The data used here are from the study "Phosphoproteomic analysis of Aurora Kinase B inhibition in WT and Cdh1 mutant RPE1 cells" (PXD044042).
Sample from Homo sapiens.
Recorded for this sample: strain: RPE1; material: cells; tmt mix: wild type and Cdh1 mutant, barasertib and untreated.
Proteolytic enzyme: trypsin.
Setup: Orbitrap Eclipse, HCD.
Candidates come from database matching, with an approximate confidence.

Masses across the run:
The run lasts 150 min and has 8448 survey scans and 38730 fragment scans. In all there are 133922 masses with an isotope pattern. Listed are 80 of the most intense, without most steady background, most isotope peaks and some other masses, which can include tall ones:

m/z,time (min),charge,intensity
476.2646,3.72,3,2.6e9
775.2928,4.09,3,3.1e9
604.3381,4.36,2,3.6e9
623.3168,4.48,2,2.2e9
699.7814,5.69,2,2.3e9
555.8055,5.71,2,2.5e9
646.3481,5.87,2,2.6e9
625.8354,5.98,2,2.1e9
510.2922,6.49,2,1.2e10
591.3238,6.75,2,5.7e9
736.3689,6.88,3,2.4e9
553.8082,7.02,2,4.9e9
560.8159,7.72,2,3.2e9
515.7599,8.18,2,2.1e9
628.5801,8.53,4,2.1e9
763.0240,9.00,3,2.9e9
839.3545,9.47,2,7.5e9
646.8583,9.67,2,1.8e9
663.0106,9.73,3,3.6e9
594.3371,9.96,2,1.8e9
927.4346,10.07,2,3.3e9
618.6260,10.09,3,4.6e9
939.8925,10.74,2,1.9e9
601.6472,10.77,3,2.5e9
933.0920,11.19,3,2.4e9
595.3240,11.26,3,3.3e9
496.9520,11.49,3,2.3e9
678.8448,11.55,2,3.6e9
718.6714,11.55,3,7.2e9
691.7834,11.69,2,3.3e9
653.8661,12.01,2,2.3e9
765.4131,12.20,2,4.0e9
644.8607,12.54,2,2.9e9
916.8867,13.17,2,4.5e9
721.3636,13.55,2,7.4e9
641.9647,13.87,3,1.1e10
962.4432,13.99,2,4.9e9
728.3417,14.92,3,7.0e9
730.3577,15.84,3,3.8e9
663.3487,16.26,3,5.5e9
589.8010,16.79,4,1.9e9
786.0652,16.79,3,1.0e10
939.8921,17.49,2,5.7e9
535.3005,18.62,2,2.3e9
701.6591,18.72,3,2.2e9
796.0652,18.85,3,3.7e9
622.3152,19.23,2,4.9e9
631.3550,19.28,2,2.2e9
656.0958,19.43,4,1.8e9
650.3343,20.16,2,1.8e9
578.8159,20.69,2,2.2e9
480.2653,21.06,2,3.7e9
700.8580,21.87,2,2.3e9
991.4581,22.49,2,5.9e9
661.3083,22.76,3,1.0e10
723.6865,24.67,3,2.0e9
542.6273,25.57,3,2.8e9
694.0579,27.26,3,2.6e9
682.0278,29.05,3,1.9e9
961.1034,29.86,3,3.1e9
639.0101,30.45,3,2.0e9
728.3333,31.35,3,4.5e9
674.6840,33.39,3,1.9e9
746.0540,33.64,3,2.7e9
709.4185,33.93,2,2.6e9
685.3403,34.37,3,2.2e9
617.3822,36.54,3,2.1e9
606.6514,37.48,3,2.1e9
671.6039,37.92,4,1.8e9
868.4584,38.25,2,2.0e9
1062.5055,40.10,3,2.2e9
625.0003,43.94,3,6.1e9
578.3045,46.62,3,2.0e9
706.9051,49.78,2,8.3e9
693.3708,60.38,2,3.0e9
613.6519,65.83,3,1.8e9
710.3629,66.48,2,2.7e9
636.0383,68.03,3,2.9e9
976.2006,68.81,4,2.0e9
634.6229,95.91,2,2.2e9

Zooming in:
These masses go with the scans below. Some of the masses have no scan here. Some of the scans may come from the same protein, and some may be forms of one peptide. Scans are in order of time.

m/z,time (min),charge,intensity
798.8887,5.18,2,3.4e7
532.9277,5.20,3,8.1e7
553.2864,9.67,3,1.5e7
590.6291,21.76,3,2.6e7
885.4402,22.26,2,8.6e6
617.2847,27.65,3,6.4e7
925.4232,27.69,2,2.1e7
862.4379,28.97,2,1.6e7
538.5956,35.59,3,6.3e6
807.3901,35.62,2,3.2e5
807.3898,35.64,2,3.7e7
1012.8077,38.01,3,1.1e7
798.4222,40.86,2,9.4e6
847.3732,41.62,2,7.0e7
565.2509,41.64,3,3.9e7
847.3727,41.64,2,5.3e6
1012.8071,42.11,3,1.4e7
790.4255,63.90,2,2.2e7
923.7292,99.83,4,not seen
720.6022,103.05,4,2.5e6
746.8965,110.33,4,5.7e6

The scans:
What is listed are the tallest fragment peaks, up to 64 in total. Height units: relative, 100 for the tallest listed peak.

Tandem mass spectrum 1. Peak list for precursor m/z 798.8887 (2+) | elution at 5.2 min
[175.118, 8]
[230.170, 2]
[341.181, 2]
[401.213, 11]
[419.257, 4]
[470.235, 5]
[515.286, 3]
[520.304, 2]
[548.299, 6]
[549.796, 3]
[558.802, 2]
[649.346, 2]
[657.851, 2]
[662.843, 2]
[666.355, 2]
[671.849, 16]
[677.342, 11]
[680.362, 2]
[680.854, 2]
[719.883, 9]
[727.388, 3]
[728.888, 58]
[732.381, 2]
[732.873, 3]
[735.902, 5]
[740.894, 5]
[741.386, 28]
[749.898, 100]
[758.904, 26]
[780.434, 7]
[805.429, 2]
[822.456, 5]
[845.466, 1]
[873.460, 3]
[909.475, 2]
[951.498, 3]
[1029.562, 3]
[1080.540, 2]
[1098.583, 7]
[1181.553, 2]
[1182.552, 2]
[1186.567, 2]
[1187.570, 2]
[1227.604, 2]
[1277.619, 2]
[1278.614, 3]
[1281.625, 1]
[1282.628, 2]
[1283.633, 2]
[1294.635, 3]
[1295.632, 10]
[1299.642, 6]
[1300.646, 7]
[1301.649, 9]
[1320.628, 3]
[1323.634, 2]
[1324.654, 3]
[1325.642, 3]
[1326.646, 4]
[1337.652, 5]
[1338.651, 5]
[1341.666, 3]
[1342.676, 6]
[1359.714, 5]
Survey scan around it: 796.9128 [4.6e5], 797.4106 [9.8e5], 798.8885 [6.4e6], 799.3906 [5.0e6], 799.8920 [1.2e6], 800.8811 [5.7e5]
Matches:
#1 [TMTpro]-NEEPVRS[Phospho]PER | 0.99
Peaks accounted for: 749.898 [prec-H3PO4++] | 677.342 [b3] | 401.213 [y3] | 175.118 [y1] | 1098.583 [b7-H3PO4] | 548.299 [b2] | 470.235 [y4-H3PO4] | 822.456 [y7-H3PO4] | 419.257 [b1] | 549.796 [b7-H3PO4++] | 515.286 [b6++] | 873.460 [b5] | 1029.562 [b6] | 951.498 [y8-H3PO4] | 662.843 [b9-H3PO4++] | 649.346 [a3] | 1080.540 [y9-H3PO4] | 520.304 [a2] | 845.466 [a5]

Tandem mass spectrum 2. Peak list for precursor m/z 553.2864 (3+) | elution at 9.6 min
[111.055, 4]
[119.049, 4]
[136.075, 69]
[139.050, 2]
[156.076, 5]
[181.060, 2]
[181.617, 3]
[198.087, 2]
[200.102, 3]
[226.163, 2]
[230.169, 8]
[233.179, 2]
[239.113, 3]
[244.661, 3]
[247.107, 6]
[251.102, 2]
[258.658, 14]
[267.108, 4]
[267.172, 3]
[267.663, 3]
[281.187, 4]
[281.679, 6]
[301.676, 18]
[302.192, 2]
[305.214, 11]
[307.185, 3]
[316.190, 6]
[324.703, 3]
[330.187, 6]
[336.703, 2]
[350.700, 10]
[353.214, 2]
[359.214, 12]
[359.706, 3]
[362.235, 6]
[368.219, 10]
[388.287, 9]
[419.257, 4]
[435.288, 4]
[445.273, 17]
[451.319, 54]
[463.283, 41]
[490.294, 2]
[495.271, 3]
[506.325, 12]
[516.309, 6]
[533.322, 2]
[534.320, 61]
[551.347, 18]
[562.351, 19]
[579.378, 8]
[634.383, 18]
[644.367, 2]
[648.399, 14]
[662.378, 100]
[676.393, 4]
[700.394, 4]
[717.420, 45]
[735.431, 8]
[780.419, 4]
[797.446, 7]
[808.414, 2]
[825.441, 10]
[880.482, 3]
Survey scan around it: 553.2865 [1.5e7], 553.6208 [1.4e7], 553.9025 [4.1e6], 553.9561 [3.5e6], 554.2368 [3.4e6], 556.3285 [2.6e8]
Matches:
#1 [TMTpro]-GTAQYSS[Phospho]QK[TMTpro] | 0.95
Peaks accounted for: 662.378 [b4] | 136.075 [imm(Y)] | 534.320 [b3] | 451.319 [y1] | 463.283 [b2] | 562.351 [y2-NH3] | 634.383 [a4] | 445.273 [b2-H2O] | 648.399 [y3-H3PO4] | 506.325 [a3] | 305.214 [cleaved tag] | 368.219 [y4-H3PO4++] | 825.441 [b5] | 735.431 [y4-H3PO4] | 579.378 [y2] | 797.446 [a5] | 362.235 [b1] | 281.679 [y2-NH3++] | 516.309 [b3-H2O] | 435.288 [a2] | 324.703 [y3-H3PO4++] | 200.102 [int AQ] | 251.102 [int YS] | 644.367 [b4-H2O] | 808.414 [b5-NH3] | 226.163 [y1++]

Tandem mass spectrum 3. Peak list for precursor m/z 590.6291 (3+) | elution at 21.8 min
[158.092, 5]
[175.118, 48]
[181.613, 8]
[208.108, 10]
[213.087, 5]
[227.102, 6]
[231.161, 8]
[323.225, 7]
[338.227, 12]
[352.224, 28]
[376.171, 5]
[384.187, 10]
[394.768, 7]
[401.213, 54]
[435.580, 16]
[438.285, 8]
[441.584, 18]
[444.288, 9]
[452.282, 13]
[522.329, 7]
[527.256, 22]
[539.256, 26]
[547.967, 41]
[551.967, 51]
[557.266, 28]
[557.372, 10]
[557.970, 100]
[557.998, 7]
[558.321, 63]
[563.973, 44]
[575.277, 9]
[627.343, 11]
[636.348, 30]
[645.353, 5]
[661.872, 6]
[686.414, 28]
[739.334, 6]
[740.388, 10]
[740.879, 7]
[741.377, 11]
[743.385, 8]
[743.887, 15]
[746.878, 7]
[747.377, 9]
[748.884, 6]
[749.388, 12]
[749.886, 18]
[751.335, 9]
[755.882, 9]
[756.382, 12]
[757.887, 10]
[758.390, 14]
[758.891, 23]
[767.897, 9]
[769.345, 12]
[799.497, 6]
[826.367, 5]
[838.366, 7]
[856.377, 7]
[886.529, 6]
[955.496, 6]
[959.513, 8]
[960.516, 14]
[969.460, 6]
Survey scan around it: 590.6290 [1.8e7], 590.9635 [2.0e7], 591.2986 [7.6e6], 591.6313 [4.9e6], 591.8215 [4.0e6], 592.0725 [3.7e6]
Matches:
#1 [TMTpro]-RLEISPDSS[Phospho]PER | 0.90
#2 [TMTpro]-RLEISPDS[Phospho]SPER | 0.05
Peaks accounted for (top candidate): 557.970 [prec-H3PO4+++] | 558.321 [b7++] | 401.213 [y3] | 175.118 [y1] | 636.348 [b9-H3PO4++] | 557.266 [y5-H3PO4] | 686.414 [b3-NH3] | 352.224 [b3++] | 452.282 [b5++] | 769.345 [y7-H3PO4] | 557.372 [b2-NH3] | 384.187 [y3-NH3] | 231.161 [b1++] | 856.377 [y8-H3PO4] | 799.497 [b4-NH3] | 227.102 [int PE] | 886.529 [b5-NH3] | 969.460 [y9-H3PO4] | 213.087 [int PD] | 158.092 [y1-NH3]

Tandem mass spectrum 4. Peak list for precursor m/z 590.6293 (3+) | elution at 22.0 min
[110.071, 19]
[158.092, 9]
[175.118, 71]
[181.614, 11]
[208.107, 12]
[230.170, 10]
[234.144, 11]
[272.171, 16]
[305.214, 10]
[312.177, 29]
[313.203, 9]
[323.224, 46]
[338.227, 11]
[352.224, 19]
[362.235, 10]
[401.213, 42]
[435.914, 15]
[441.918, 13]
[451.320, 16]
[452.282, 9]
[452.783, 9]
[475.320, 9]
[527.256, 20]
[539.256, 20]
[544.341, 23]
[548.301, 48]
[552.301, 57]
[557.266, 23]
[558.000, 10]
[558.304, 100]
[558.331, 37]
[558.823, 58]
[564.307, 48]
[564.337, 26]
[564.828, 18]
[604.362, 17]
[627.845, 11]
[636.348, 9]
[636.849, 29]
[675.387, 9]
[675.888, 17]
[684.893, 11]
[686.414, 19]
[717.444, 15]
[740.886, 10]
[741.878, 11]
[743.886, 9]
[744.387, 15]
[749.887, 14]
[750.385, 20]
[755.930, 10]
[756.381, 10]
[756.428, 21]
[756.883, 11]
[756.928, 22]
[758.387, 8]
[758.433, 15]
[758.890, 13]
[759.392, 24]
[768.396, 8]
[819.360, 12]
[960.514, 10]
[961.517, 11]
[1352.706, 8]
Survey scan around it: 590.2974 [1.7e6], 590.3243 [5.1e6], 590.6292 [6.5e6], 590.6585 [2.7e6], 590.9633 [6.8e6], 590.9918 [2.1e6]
The same precursor as scan 3 and at about the same time. Shared peaks include scan 3's b3++, b5++, y1 and y3.
Matches:
#1 [TMTpro]-RLEISPDSS[Phospho]PER | 0.80
#2 [TMTpro]-RLEISPDS[Phospho]SPER | 0.10
Peaks accounted for (top candidate): 175.118 [y1] | 401.213 [y3] | 557.266 [y5-H3PO4] | 352.224 [b3++] | 686.414 [b3-NH3] | 305.214 [cleaved tag] | 452.783 [b5++ M+1] | 636.348 [b9-H3PO4++] | 158.092 [y1-NH3] | 452.282 [b5++]

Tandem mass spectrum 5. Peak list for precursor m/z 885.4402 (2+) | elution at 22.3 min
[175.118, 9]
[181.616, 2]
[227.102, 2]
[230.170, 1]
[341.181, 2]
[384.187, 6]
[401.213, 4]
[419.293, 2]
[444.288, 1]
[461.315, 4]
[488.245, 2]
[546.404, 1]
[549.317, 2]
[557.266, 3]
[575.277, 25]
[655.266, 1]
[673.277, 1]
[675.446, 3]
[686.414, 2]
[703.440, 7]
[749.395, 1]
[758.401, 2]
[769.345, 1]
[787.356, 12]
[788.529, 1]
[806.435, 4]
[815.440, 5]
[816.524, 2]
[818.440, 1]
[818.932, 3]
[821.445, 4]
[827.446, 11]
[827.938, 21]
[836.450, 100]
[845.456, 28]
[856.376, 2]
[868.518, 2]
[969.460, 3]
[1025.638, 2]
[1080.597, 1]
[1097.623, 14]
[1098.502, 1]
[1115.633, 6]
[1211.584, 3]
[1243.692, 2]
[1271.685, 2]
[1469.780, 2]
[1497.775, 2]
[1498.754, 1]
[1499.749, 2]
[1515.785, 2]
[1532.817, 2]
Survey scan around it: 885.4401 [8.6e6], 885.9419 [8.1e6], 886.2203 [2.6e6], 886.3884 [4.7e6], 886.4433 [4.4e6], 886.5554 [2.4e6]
Matches:
#1 [TMTpro]-RLEIS[Phospho]PDSSPER | 0.99
Peaks accounted for: 836.450 [prec-H3PO4++] | 575.277 [y5] | 1097.623 [b7-H3PO4] | 787.356 [y7] | 175.118 [y1] | 703.440 [b3] | 384.187 [y3-NH3] | 461.315 [b1] | 401.213 [y3] | 675.446 [a3] | 1211.584 [y11-H3PO4] | 969.460 [y9-H3PO4] | 557.266 [y5-H2O] | 1497.775 [b11-H3PO4] | 488.245 [y4] | 227.102 [int PE] | 1271.685 [b9-H3PO4] | 686.414 [b3-NH3] | 549.317 [b7-H3PO4++] | 856.376 [y8-H3PO4] | 816.524 [b4] | 1098.502 [y10-H3PO4] | 673.277 [y6-NH3] | 769.345 [y7-H2O] | 788.529 [a4] | 546.404 [a2] | 749.395 [b11-H3PO4++]

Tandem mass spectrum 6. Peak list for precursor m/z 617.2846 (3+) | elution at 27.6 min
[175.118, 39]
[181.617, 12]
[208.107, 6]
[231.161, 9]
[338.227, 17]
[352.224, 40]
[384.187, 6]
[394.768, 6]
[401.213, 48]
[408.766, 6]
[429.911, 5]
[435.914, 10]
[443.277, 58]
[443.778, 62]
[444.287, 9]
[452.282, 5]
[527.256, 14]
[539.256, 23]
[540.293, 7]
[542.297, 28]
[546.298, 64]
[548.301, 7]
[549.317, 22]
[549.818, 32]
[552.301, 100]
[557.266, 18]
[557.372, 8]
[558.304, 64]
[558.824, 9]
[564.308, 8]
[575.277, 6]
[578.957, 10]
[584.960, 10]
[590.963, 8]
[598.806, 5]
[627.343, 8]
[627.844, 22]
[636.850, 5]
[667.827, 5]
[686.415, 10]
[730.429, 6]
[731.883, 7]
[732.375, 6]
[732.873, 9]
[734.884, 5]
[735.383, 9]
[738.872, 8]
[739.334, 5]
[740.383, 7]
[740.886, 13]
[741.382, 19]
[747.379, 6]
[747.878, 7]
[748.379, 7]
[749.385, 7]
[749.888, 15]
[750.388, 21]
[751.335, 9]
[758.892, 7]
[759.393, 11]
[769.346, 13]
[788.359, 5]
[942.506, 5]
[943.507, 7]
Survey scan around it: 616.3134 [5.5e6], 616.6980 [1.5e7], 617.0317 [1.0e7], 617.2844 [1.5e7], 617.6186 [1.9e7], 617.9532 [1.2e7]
Relative to scan 3, this peptide measures about 79.97 Da heavier. Shared peaks include that scan's b1++, b3++, y1 and y3.
Matches:
#1 [TMTpro]-RLEIS[Phospho]PDSS[Phospho]PER | 0.90
#2 [TMTpro]-RLEIS[Phospho]PDS[Phospho]SPER | 0.10
Peaks accounted for (top candidate): 443.778 [b5-H3PO4++ M+1] | 443.277 [b5-H3PO4++] | 401.213 [y3] | 352.224 [b3++] | 175.118 [y1] | 549.317 [b7-H3PO4++] | 557.266 [y5-H3PO4] | 769.346 [y7-H3PO4] | 686.415 [b3-NH3] | 231.161 [b1++] | 557.372 [b2-NH3] | 384.187 [y3-NH3] | 408.766 [b4++]

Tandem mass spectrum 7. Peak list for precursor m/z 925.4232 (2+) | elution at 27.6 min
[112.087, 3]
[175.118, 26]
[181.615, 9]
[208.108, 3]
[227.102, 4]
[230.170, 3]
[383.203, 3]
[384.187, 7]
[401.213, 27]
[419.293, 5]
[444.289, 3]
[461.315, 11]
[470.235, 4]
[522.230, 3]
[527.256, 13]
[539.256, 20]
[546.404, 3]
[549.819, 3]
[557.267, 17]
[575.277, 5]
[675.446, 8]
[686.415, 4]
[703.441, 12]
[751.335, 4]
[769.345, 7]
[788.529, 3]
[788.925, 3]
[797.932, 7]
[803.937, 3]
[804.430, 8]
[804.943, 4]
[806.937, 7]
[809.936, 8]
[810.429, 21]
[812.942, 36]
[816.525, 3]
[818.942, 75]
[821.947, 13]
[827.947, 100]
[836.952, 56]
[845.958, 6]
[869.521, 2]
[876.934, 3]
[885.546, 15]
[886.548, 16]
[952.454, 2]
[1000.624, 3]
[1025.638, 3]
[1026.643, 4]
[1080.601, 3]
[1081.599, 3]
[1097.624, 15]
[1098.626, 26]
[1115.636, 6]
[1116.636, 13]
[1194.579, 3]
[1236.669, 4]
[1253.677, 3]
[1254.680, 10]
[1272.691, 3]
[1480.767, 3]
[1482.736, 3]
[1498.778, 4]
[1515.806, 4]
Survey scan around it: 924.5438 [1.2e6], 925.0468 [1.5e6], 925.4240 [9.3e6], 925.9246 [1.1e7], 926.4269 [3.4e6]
Relative to scan 5, the neutral mass is about 79.97 Da heavier. Shared peaks include scan 5's b1, b3, b4, y1 and y3.
Matches:
#1 [TMTpro]-RLEIS[Phospho]PDSS[Phospho]PER | 0.95
#2 [TMTpro]-RLEIS[Phospho]PDS[Phospho]SPER | 0.05
Peaks accounted for (top candidate): 401.213 [y3] | 175.118 [y1] | 557.267 [y5-H3PO4] | 886.548 [b5-H3PO4 M+1] | 1097.624 [b7-H3PO4] | 885.546 [b5-H3PO4] | 703.441 [b3] | 461.315 [b1] | 675.446 [a3] | 769.345 [y7-H3PO4] | 384.187 [y3-NH3] | 686.415 [b3-NH3] | 470.235 [y4-H3PO4] | 383.203 [y3-H2O] | 788.529 [a4] | 546.404 [a2] | 816.525 [b4] | 112.087 [imm(R-NH3)]

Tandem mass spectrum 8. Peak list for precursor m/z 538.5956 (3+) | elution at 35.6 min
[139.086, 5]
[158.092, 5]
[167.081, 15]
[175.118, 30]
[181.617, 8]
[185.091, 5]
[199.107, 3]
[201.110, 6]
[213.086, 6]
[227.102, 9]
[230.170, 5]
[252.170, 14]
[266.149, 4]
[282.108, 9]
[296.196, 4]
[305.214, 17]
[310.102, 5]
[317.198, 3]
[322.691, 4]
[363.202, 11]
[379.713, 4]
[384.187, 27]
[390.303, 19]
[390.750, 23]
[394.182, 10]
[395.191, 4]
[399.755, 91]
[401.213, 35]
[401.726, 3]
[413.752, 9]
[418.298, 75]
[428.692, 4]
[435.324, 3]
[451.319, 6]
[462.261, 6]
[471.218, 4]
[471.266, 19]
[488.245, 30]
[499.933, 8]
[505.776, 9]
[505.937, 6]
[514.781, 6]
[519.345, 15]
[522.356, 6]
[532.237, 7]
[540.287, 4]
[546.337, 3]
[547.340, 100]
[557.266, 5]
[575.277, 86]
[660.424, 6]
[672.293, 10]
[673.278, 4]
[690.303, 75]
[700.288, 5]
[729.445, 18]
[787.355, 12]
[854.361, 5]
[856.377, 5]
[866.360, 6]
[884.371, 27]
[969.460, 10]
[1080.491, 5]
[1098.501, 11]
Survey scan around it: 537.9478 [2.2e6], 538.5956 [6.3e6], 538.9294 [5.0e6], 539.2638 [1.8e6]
Compared with scan 5, the neutral mass is about 156.10 Da lighter. Shared peaks include scan 5's y1, y3, y4, y5 and y7. Shifted by that mass: that scan's b3 to 547.340 (b2 here), b4 to 660.424 (b3 here).
Matches:
#1 [TMTpro]-LEIS[Phospho]PDSSPER | 0.99
Peaks accounted for: 547.340 [b2] | 575.277 [y5] | 418.298 [b1] | 690.303 [y6] | 401.213 [y3] | 175.118 [y1] | 488.245 [y4] | 384.187 [y3-NH3] | 390.303 [a1] | 729.445 [b4-H3PO4] | 305.214 [cleaved tag] | 519.345 [a2] | 167.081 [int SP-H2O] | 787.355 [y7] | 1098.501 [y10-H3PO4] | 969.460 [y9-H3PO4] | 672.293 [y6-H2O] | 394.182 [y7++] | 227.102 [int PE] | 660.424 [b3] | 213.086 [int PD] | 505.937 [prec-H3PO4+++] | 201.110 [y3++] | 557.266 [y5-H2O] | 158.092 [y1-NH3] | 185.091 [int SP] | 856.377 [y8-H3PO4] | 673.278 [y6-NH3] | 471.218 [y4-NH3] | 428.692 [y8-H3PO4++] | 199.107 [int PE-CO]

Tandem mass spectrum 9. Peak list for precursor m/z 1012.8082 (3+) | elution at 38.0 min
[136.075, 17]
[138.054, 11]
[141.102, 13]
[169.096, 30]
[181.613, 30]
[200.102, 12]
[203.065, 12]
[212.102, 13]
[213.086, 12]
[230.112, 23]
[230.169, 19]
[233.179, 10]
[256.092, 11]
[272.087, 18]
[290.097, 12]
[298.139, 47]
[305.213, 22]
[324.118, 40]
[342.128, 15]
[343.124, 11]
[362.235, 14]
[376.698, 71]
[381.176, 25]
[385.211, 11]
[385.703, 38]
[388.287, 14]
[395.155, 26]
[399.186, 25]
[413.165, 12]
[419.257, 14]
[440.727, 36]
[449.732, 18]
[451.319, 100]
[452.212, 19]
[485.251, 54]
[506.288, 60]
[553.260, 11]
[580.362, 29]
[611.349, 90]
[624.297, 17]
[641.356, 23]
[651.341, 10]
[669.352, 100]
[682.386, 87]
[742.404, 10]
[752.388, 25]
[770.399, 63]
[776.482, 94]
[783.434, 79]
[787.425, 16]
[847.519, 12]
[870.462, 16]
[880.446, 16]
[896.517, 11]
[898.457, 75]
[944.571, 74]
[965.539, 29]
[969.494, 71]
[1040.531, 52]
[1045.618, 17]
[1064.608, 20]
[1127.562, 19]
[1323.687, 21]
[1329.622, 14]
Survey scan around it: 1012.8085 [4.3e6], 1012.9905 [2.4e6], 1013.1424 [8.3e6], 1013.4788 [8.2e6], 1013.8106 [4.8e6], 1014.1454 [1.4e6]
Matches:
#1 [TMTpro]-GGSYTQAASSDSAQGSDVS[Phospho]LTAC[Carbamidomethyl]K[TMTpro] | 0.98
Peaks accounted for: 669.352 [b4] | 451.319 [y1] | 611.349 [y2] | 682.386 [y3] | 783.434 [y4] | 898.457 [b6] | 969.494 [b7] | 770.399 [b5] | 506.288 [b3] | 1040.531 [b8] | 965.539 [y6-H3PO4] | 752.388 [b5-H2O] | 230.112 [int TQ] | 641.356 [a4] | 305.213 [cleaved tag] | 1323.687 [y10-H3PO4] | 1064.608 [y7-H3PO4] | 1127.562 [b9] | 272.087 [int SSD-H2O] | 136.075 [imm(Y)] | 880.446 [b6-H2O] | 870.462 [a6] | 1329.622 [b11] | 419.257 [b2] | 362.235 [b1] | 212.102 [int TQ-H2O] | 203.065 [int SD] | 200.102 [int QA] | 290.097 [int SSD] | 896.517 [y5] | 742.404 [a5] | 651.341 [b4-H2O]

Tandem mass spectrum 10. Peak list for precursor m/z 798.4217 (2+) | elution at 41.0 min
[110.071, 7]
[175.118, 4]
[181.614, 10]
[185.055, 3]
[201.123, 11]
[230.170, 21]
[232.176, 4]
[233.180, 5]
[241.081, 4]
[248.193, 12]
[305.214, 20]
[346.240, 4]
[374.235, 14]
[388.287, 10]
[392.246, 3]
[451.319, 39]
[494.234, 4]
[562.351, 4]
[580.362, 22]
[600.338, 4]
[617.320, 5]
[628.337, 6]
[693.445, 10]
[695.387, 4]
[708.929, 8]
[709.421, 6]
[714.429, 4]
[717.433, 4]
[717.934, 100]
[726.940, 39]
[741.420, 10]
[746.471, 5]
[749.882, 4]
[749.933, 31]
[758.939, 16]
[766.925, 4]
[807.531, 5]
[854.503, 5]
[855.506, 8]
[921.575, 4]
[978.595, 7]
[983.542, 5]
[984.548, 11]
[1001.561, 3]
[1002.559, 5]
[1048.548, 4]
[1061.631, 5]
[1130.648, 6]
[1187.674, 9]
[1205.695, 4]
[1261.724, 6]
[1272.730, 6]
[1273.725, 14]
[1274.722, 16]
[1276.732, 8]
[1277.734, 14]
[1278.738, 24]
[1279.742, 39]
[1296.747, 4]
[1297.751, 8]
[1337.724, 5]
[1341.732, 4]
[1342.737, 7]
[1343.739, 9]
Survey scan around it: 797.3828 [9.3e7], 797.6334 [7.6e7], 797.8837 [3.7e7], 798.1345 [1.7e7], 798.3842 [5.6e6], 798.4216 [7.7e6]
Matches:
#1 [TMTpro]-S[Phospho]M[Oxidation]GNLLEK[TMTpro] | 0.90
Peaks accounted for: 451.319 [y1] | 580.362 [y2] | 305.214 [cleaved tag] | 693.445 [y3] | 562.351 [y2-H2O]

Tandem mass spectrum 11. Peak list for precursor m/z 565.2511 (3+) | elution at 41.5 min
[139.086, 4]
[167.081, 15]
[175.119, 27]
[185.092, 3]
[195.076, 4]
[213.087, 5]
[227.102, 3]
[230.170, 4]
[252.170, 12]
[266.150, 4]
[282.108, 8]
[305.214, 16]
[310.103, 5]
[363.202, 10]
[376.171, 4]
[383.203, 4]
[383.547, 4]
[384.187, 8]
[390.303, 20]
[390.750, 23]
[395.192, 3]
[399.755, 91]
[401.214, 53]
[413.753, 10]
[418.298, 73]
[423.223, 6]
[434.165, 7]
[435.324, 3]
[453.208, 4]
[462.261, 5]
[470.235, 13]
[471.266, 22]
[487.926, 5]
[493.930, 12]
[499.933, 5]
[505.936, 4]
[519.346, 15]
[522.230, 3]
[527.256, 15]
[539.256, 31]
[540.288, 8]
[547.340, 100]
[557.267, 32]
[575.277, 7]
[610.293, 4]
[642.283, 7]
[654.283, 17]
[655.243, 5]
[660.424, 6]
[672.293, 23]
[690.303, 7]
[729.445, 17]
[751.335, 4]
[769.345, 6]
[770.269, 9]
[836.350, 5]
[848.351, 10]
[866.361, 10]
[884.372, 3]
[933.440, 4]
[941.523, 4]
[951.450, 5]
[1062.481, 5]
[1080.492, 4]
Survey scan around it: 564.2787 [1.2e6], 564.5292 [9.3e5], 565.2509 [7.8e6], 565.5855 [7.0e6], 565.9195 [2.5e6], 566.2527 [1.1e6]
Compared with scan 8, this peptide measures about 79.97 Da heavier. Recurring here: that scan's b1, b2, b3, y1 and y3. Moved by the same mass, divided by the ion's charge: scan 8's y5 to 655.243, y6 to 770.269, y7++ to 434.165.
Matches:
#1 [TMTpro]-LEIS[Phospho]PDSS[Phospho]PER | 0.98
Peaks accounted for: 547.340 [b2] | 418.298 [b1] | 401.214 [y3] | 557.267 [y5-H3PO4] | 175.119 [y1] | 672.293 [y6-H3PO4] | 390.303 [a1] | 729.445 [b4-H3PO4] | 305.214 [cleaved tag] | 519.346 [a2] | 470.235 [y4-H3PO4] | 770.269 [y6] | 384.187 [y3-NH3] | 434.165 [y7++] | 769.345 [y7-H3PO4] | 660.424 [b3] | 655.243 [y5] | 213.087 [int PD] | 383.203 [y3-H2O] | 941.523 [b6-H3PO4] | 185.092 [int PD-CO] | 227.102 [int PE]

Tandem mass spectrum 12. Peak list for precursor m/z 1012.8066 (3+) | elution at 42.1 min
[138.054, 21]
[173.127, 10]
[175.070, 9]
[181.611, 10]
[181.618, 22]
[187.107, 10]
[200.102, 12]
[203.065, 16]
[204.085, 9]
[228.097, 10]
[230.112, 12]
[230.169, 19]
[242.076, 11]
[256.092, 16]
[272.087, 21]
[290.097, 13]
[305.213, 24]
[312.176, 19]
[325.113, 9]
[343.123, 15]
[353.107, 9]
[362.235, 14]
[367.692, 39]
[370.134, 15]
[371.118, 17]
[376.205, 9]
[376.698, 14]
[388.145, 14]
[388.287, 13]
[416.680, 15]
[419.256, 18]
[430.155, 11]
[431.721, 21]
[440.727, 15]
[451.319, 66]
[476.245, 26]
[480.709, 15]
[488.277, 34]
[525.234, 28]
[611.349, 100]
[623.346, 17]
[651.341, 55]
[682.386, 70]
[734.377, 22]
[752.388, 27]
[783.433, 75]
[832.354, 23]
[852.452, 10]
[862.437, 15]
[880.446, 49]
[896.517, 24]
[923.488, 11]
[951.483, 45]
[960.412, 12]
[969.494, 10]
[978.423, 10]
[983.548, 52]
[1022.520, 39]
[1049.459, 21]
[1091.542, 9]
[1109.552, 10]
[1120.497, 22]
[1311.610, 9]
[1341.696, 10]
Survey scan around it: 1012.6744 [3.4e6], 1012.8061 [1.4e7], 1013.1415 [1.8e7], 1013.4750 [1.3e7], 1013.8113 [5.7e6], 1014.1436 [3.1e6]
The same precursor as scan 9, but 4 min later. A modification may sit on another residue here, which would move the fragments between the two sites. Shared peaks include that scan's b1, b2, y1, y2, y3, y4 and y5.
Matches:
#1 [TMTpro]-GGS[Phospho]YTQAASSDSAQGSDVSLTAC[Carbamidomethyl]K[TMTpro] | 0.99
Peaks accounted for: 611.349 [y2] | 783.433 [y4] | 682.386 [y3] | 451.319 [y1] | 651.341 [b4-H3PO4] | 983.548 [y6] | 880.446 [b6-H3PO4] | 951.483 [b7-H3PO4] | 1022.520 [b8-H3PO4] | 488.277 [b3-H3PO4] | 752.388 [b5-H3PO4] | 896.517 [y5] | 305.213 [cleaved tag] | 832.354 [b5-H2O] | 1120.497 [b8] | 272.087 [int SSD-H2O] | 1049.459 [b7] | 419.256 [b2] | 203.065 [int SD] | 362.235 [b1] | 388.145 [int QGSD] | 290.097 [int SSD] | 960.412 [b6-H2O] | 200.102 [int QA] | 230.112 [int TQ] | 978.423 [b6] | 1341.696 [y10] | 187.107 [int VS] | 1109.552 [b9-H3PO4] | 1311.610 [b11-H3PO4] | 175.070 [int SS]

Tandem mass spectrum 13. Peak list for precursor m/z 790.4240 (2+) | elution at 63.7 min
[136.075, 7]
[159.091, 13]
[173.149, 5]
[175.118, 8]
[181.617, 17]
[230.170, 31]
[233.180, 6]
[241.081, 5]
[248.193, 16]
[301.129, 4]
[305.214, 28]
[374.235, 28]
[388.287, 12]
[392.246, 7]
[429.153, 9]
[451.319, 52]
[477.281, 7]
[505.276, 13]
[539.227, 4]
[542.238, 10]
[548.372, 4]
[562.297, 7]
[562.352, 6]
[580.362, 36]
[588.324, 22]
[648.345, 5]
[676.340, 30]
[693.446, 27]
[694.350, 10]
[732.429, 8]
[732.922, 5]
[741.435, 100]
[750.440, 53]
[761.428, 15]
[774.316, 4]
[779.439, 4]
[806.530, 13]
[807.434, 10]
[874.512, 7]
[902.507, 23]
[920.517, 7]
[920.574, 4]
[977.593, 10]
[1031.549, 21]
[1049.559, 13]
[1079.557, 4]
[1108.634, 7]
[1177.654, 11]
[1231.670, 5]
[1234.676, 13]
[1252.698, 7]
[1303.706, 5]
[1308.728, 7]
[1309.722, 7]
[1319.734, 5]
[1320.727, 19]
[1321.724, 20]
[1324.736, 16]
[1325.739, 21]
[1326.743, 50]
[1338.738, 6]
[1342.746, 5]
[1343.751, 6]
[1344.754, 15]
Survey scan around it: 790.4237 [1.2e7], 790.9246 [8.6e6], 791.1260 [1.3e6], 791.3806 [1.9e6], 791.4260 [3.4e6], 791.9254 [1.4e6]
Relative to scan 10, this peptide measures about 16.00 Da lighter. Shared peaks include that scan's y1, y2 and y3.
Matches:
#1 [TMTpro]-S[Phospho]MGNLLEK[TMTpro] | 0.99
Peaks accounted for: 741.435 [prec-H3PO4++] | 451.319 [y1] | 580.362 [y2] | 676.340 [b4-H3PO4] | 305.214 [cleaved tag] | 693.446 [y3] | 902.507 [b6-H3PO4] | 1031.549 [b7-H3PO4] | 505.276 [b2-H3PO4] | 806.530 [y4] | 977.593 [y6] | 562.297 [b3-H3PO4] | 1108.634 [y7] | 562.352 [y2-H2O] | 774.316 [b4] | 920.574 [y5]

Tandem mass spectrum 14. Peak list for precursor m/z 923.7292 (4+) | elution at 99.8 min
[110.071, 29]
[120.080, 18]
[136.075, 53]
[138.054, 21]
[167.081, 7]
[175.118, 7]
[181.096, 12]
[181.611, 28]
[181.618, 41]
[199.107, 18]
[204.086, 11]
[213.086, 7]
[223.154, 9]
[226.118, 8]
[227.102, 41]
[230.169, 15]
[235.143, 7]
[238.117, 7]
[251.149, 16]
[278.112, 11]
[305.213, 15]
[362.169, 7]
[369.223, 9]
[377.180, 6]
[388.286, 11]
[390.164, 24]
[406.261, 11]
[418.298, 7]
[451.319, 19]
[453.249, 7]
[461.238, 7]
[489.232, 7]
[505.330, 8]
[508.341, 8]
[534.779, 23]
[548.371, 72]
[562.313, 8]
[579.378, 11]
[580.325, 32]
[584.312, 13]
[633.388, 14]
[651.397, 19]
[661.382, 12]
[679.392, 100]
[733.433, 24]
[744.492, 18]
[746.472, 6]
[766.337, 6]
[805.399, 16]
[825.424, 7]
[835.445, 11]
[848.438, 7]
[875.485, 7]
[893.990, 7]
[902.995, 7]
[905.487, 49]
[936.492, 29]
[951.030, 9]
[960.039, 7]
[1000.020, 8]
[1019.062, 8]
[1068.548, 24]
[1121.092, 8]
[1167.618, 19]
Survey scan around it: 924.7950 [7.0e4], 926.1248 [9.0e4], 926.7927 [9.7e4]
Matches:
#1 [TMTpro]-TSSVPEYVYNLHLVENDFVGGRS[Phospho]PVPK[TMTpro] | 0.90
Peaks accounted for: 679.392 [b4] | 548.371 [y2] | 136.075 [imm(Y)] | 905.487 [b6] | 227.102 [int PE] | 580.325 [b3] | 110.071 [imm(H)] | 390.164 [int PEY] | 1068.548 [b7] | 651.397 [a4] | 451.319 [y1] | 1167.618 [b8] | 199.107 [int PE-CO] | 120.080 [imm(F)] | 744.492 [y4] | 251.149 [int LH] | 305.213 [cleaved tag] | 661.382 [b4-H2O] | 406.261 [b1] | 278.112 [int YN] | 223.154 [int LH-CO] | 1019.062 [y16-H3PO4++] | 562.313 [b3-H2O] | 362.169 [int DFV] | 893.990 [y14-H3PO4++] | 489.232 [int VPEY] | 377.180 [int VYN] | 766.337 [int PEYVYN]

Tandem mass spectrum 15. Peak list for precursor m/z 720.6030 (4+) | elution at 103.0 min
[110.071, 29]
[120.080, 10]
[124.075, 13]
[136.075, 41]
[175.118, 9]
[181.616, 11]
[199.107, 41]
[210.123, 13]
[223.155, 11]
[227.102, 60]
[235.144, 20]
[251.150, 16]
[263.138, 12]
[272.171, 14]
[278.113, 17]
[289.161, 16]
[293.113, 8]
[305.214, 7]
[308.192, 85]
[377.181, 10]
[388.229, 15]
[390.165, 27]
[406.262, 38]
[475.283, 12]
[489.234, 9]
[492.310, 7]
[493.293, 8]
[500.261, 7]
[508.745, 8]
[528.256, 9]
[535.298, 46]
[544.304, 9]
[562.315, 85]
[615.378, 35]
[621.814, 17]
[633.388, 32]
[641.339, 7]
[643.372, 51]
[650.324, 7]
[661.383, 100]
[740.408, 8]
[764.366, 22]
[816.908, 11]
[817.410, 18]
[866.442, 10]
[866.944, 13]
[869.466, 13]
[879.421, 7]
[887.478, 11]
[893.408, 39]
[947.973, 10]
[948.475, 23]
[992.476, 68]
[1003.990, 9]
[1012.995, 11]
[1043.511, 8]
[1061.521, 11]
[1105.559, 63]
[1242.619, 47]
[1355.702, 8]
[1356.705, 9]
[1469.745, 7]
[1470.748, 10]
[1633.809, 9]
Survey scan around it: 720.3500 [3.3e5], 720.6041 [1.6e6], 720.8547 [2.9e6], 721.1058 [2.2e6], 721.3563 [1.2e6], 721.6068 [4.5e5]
Matches:
#1 [TMTpro]-TSS[Phospho]VPEYVYNLHLVENDFVGGR | 0.95
Peaks accounted for: 661.383 [b4-H3PO4] | 562.315 [b3-H3PO4] | 992.476 [y9] | 1105.559 [y10] | 227.102 [int PE] | 1242.619 [y11] | 535.298 [y5] | 199.107 [int PE-CO] | 136.075 [imm(Y)] | 893.408 [y8] | 406.262 [b1] | 110.071 [imm(H)] | 390.165 [int PEY] | 764.366 [y7] | 235.144 [int YV-CO] | 817.410 [y14++ M+1] | 621.814 [y11++] | 278.113 [int YN] | 251.150 [int LH] | 289.161 [y3] | 388.229 [y4] | 866.944 [y15++ M+1] | 475.283 [b2-H2O] | 263.138 [int YV] | 816.908 [y14++] | 887.478 [b6-H3PO4] | 223.155 [int LH-CO] | 377.181 [int VYN] | 120.080 [imm(F)] | 866.442 [y15++] | 1470.748 [y13 M+1] | 947.973 [y16++] | 1003.990 [y17-NH3++] | 1356.705 [y12 M+1] | 528.256 [int YNLH] | 175.118 [y1] | 489.234 [int VPEY] | 293.113 [int EY] | 1355.702 [y12] | 493.293 [b2] | 650.324 [y6] | 1469.745 [y13] | 305.214 [cleaved tag]

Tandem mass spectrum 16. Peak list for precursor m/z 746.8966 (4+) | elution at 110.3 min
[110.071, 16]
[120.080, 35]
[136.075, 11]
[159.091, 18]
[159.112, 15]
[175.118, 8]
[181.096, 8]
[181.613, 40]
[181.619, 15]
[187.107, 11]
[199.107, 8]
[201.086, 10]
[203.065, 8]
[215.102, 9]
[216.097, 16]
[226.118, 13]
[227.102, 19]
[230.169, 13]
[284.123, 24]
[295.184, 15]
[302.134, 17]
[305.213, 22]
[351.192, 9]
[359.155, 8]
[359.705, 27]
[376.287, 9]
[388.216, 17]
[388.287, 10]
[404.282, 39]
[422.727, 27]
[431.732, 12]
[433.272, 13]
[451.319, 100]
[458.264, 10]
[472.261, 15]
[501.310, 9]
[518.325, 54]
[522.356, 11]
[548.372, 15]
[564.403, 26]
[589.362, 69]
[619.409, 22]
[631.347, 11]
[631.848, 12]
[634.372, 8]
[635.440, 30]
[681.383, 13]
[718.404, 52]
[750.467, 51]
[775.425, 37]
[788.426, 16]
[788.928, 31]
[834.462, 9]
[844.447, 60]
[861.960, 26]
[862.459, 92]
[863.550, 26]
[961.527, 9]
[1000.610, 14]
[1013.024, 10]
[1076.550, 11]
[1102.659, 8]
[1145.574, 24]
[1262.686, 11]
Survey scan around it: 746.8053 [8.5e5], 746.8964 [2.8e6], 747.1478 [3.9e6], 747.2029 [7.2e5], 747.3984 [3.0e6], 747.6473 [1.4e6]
Matches:
#1 [TMTpro]-VNAEGSVDSVFSQVC[Carbamidomethyl]THLDALK[TMTpro] | 0.99
Peaks accounted for: 451.319 [y1] | 862.459 [b6] | 589.362 [b3] | 844.447 [b6-H2O] | 518.325 [b2] | 718.404 [b4] | 750.467 [y4] | 404.282 [b1] | 775.425 [b5] | 120.080 [imm(F)] | 788.928 [y11++ M+1] | 635.440 [y3] | 861.960 [y12++] | 564.403 [y2] | 863.550 [y5] | 284.123 [int SVD-H2O] | 1145.574 [b9-H2O] | 305.213 [cleaved tag] | 302.134 [int SVD] | 788.426 [y11++] | 216.097 [int SQ] | 110.071 [imm(H)] | 159.112 [int SV-CO] | 1000.610 [y6] | 631.848 [y8++ M+1] | 1076.550 [b8] | 631.347 [y8++] | 187.107 [int SV] | 201.086 [int AE] | 961.527 [b7] | 215.102 [int VD] | 376.287 [a1] | 834.462 [a6] | 359.155 [int GSVD] | 203.065 [int DS]

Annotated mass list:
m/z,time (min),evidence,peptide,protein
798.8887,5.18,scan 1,[TMTpro]-NEEPVRS[Phospho]PER,SMARCC1
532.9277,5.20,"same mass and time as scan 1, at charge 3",[TMTpro]-NEEPVRS[Phospho]PER,SMARCC1
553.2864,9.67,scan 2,[TMTpro]-GTAQYSS[Phospho]QK[TMTpro],PKP2
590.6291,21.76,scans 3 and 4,[TMTpro]-RLEISPDSS[Phospho]PER (site uncertain),PKP2
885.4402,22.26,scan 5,[TMTpro]-RLEIS[Phospho]PDSSPER,PKP2
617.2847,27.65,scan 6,[TMTpro]-RLEIS[Phospho]PDSS[Phospho]PER (site uncertain),PKP2
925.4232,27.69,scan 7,[TMTpro]-RLEIS[Phospho]PDSS[Phospho]PER (site uncertain),PKP2
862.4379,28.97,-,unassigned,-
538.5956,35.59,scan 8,[TMTpro]-LEIS[Phospho]PDSSPER,PKP2
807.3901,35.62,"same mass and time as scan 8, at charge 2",[TMTpro]-LEIS[Phospho]PDSSPER,PKP2
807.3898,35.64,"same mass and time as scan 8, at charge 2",[TMTpro]-LEIS[Phospho]PDSSPER,PKP2
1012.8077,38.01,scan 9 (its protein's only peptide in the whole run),[TMTpro]-GGSYTQAASSDSAQGSDVS[Phospho]LTAC[Carbamidomethyl]K[TMTpro],HLA-A (rests on one peptide)
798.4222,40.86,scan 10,[TMTpro]-S[Phospho]M[Oxidation]GNLLEK[TMTpro],PKP2
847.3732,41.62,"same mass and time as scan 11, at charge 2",[TMTpro]-LEIS[Phospho]PDSS[Phospho]PER,PKP2
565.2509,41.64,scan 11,[TMTpro]-LEIS[Phospho]PDSS[Phospho]PER,PKP2
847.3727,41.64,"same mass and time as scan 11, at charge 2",[TMTpro]-LEIS[Phospho]PDSS[Phospho]PER,PKP2
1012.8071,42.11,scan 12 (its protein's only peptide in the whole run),[TMTpro]-GGS[Phospho]YTQAASSDSAQGSDVSLTAC[Carbamidomethyl]K[TMTpro],HLA-A (rests on one peptide)
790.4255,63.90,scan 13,[TMTpro]-S[Phospho]MGNLLEK[TMTpro],PKP2
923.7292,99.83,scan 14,[TMTpro]-TSSVPEYVYNLHLVENDFVGGRS[Phospho]PVPK[TMTpro],PKP2
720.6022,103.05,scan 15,[TMTpro]-TSS[Phospho]VPEYVYNLHLVENDFVGGR,PKP2
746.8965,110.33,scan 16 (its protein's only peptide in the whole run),[TMTpro]-VNAEGSVDSVFSQVC[Carbamidomethyl]THLDALK[TMTpro],AK1 (rests on one peptide)

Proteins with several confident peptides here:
- Scans 2, 3, 4, 5, 6, 7, 8, 10, 11, 13, 14 and 15: 6 peptides of Plakophilin-2 (PKP2, Q99959). These scans cover residues 80-106, 126-134, 147-158 and 251-258 of its 881 residues.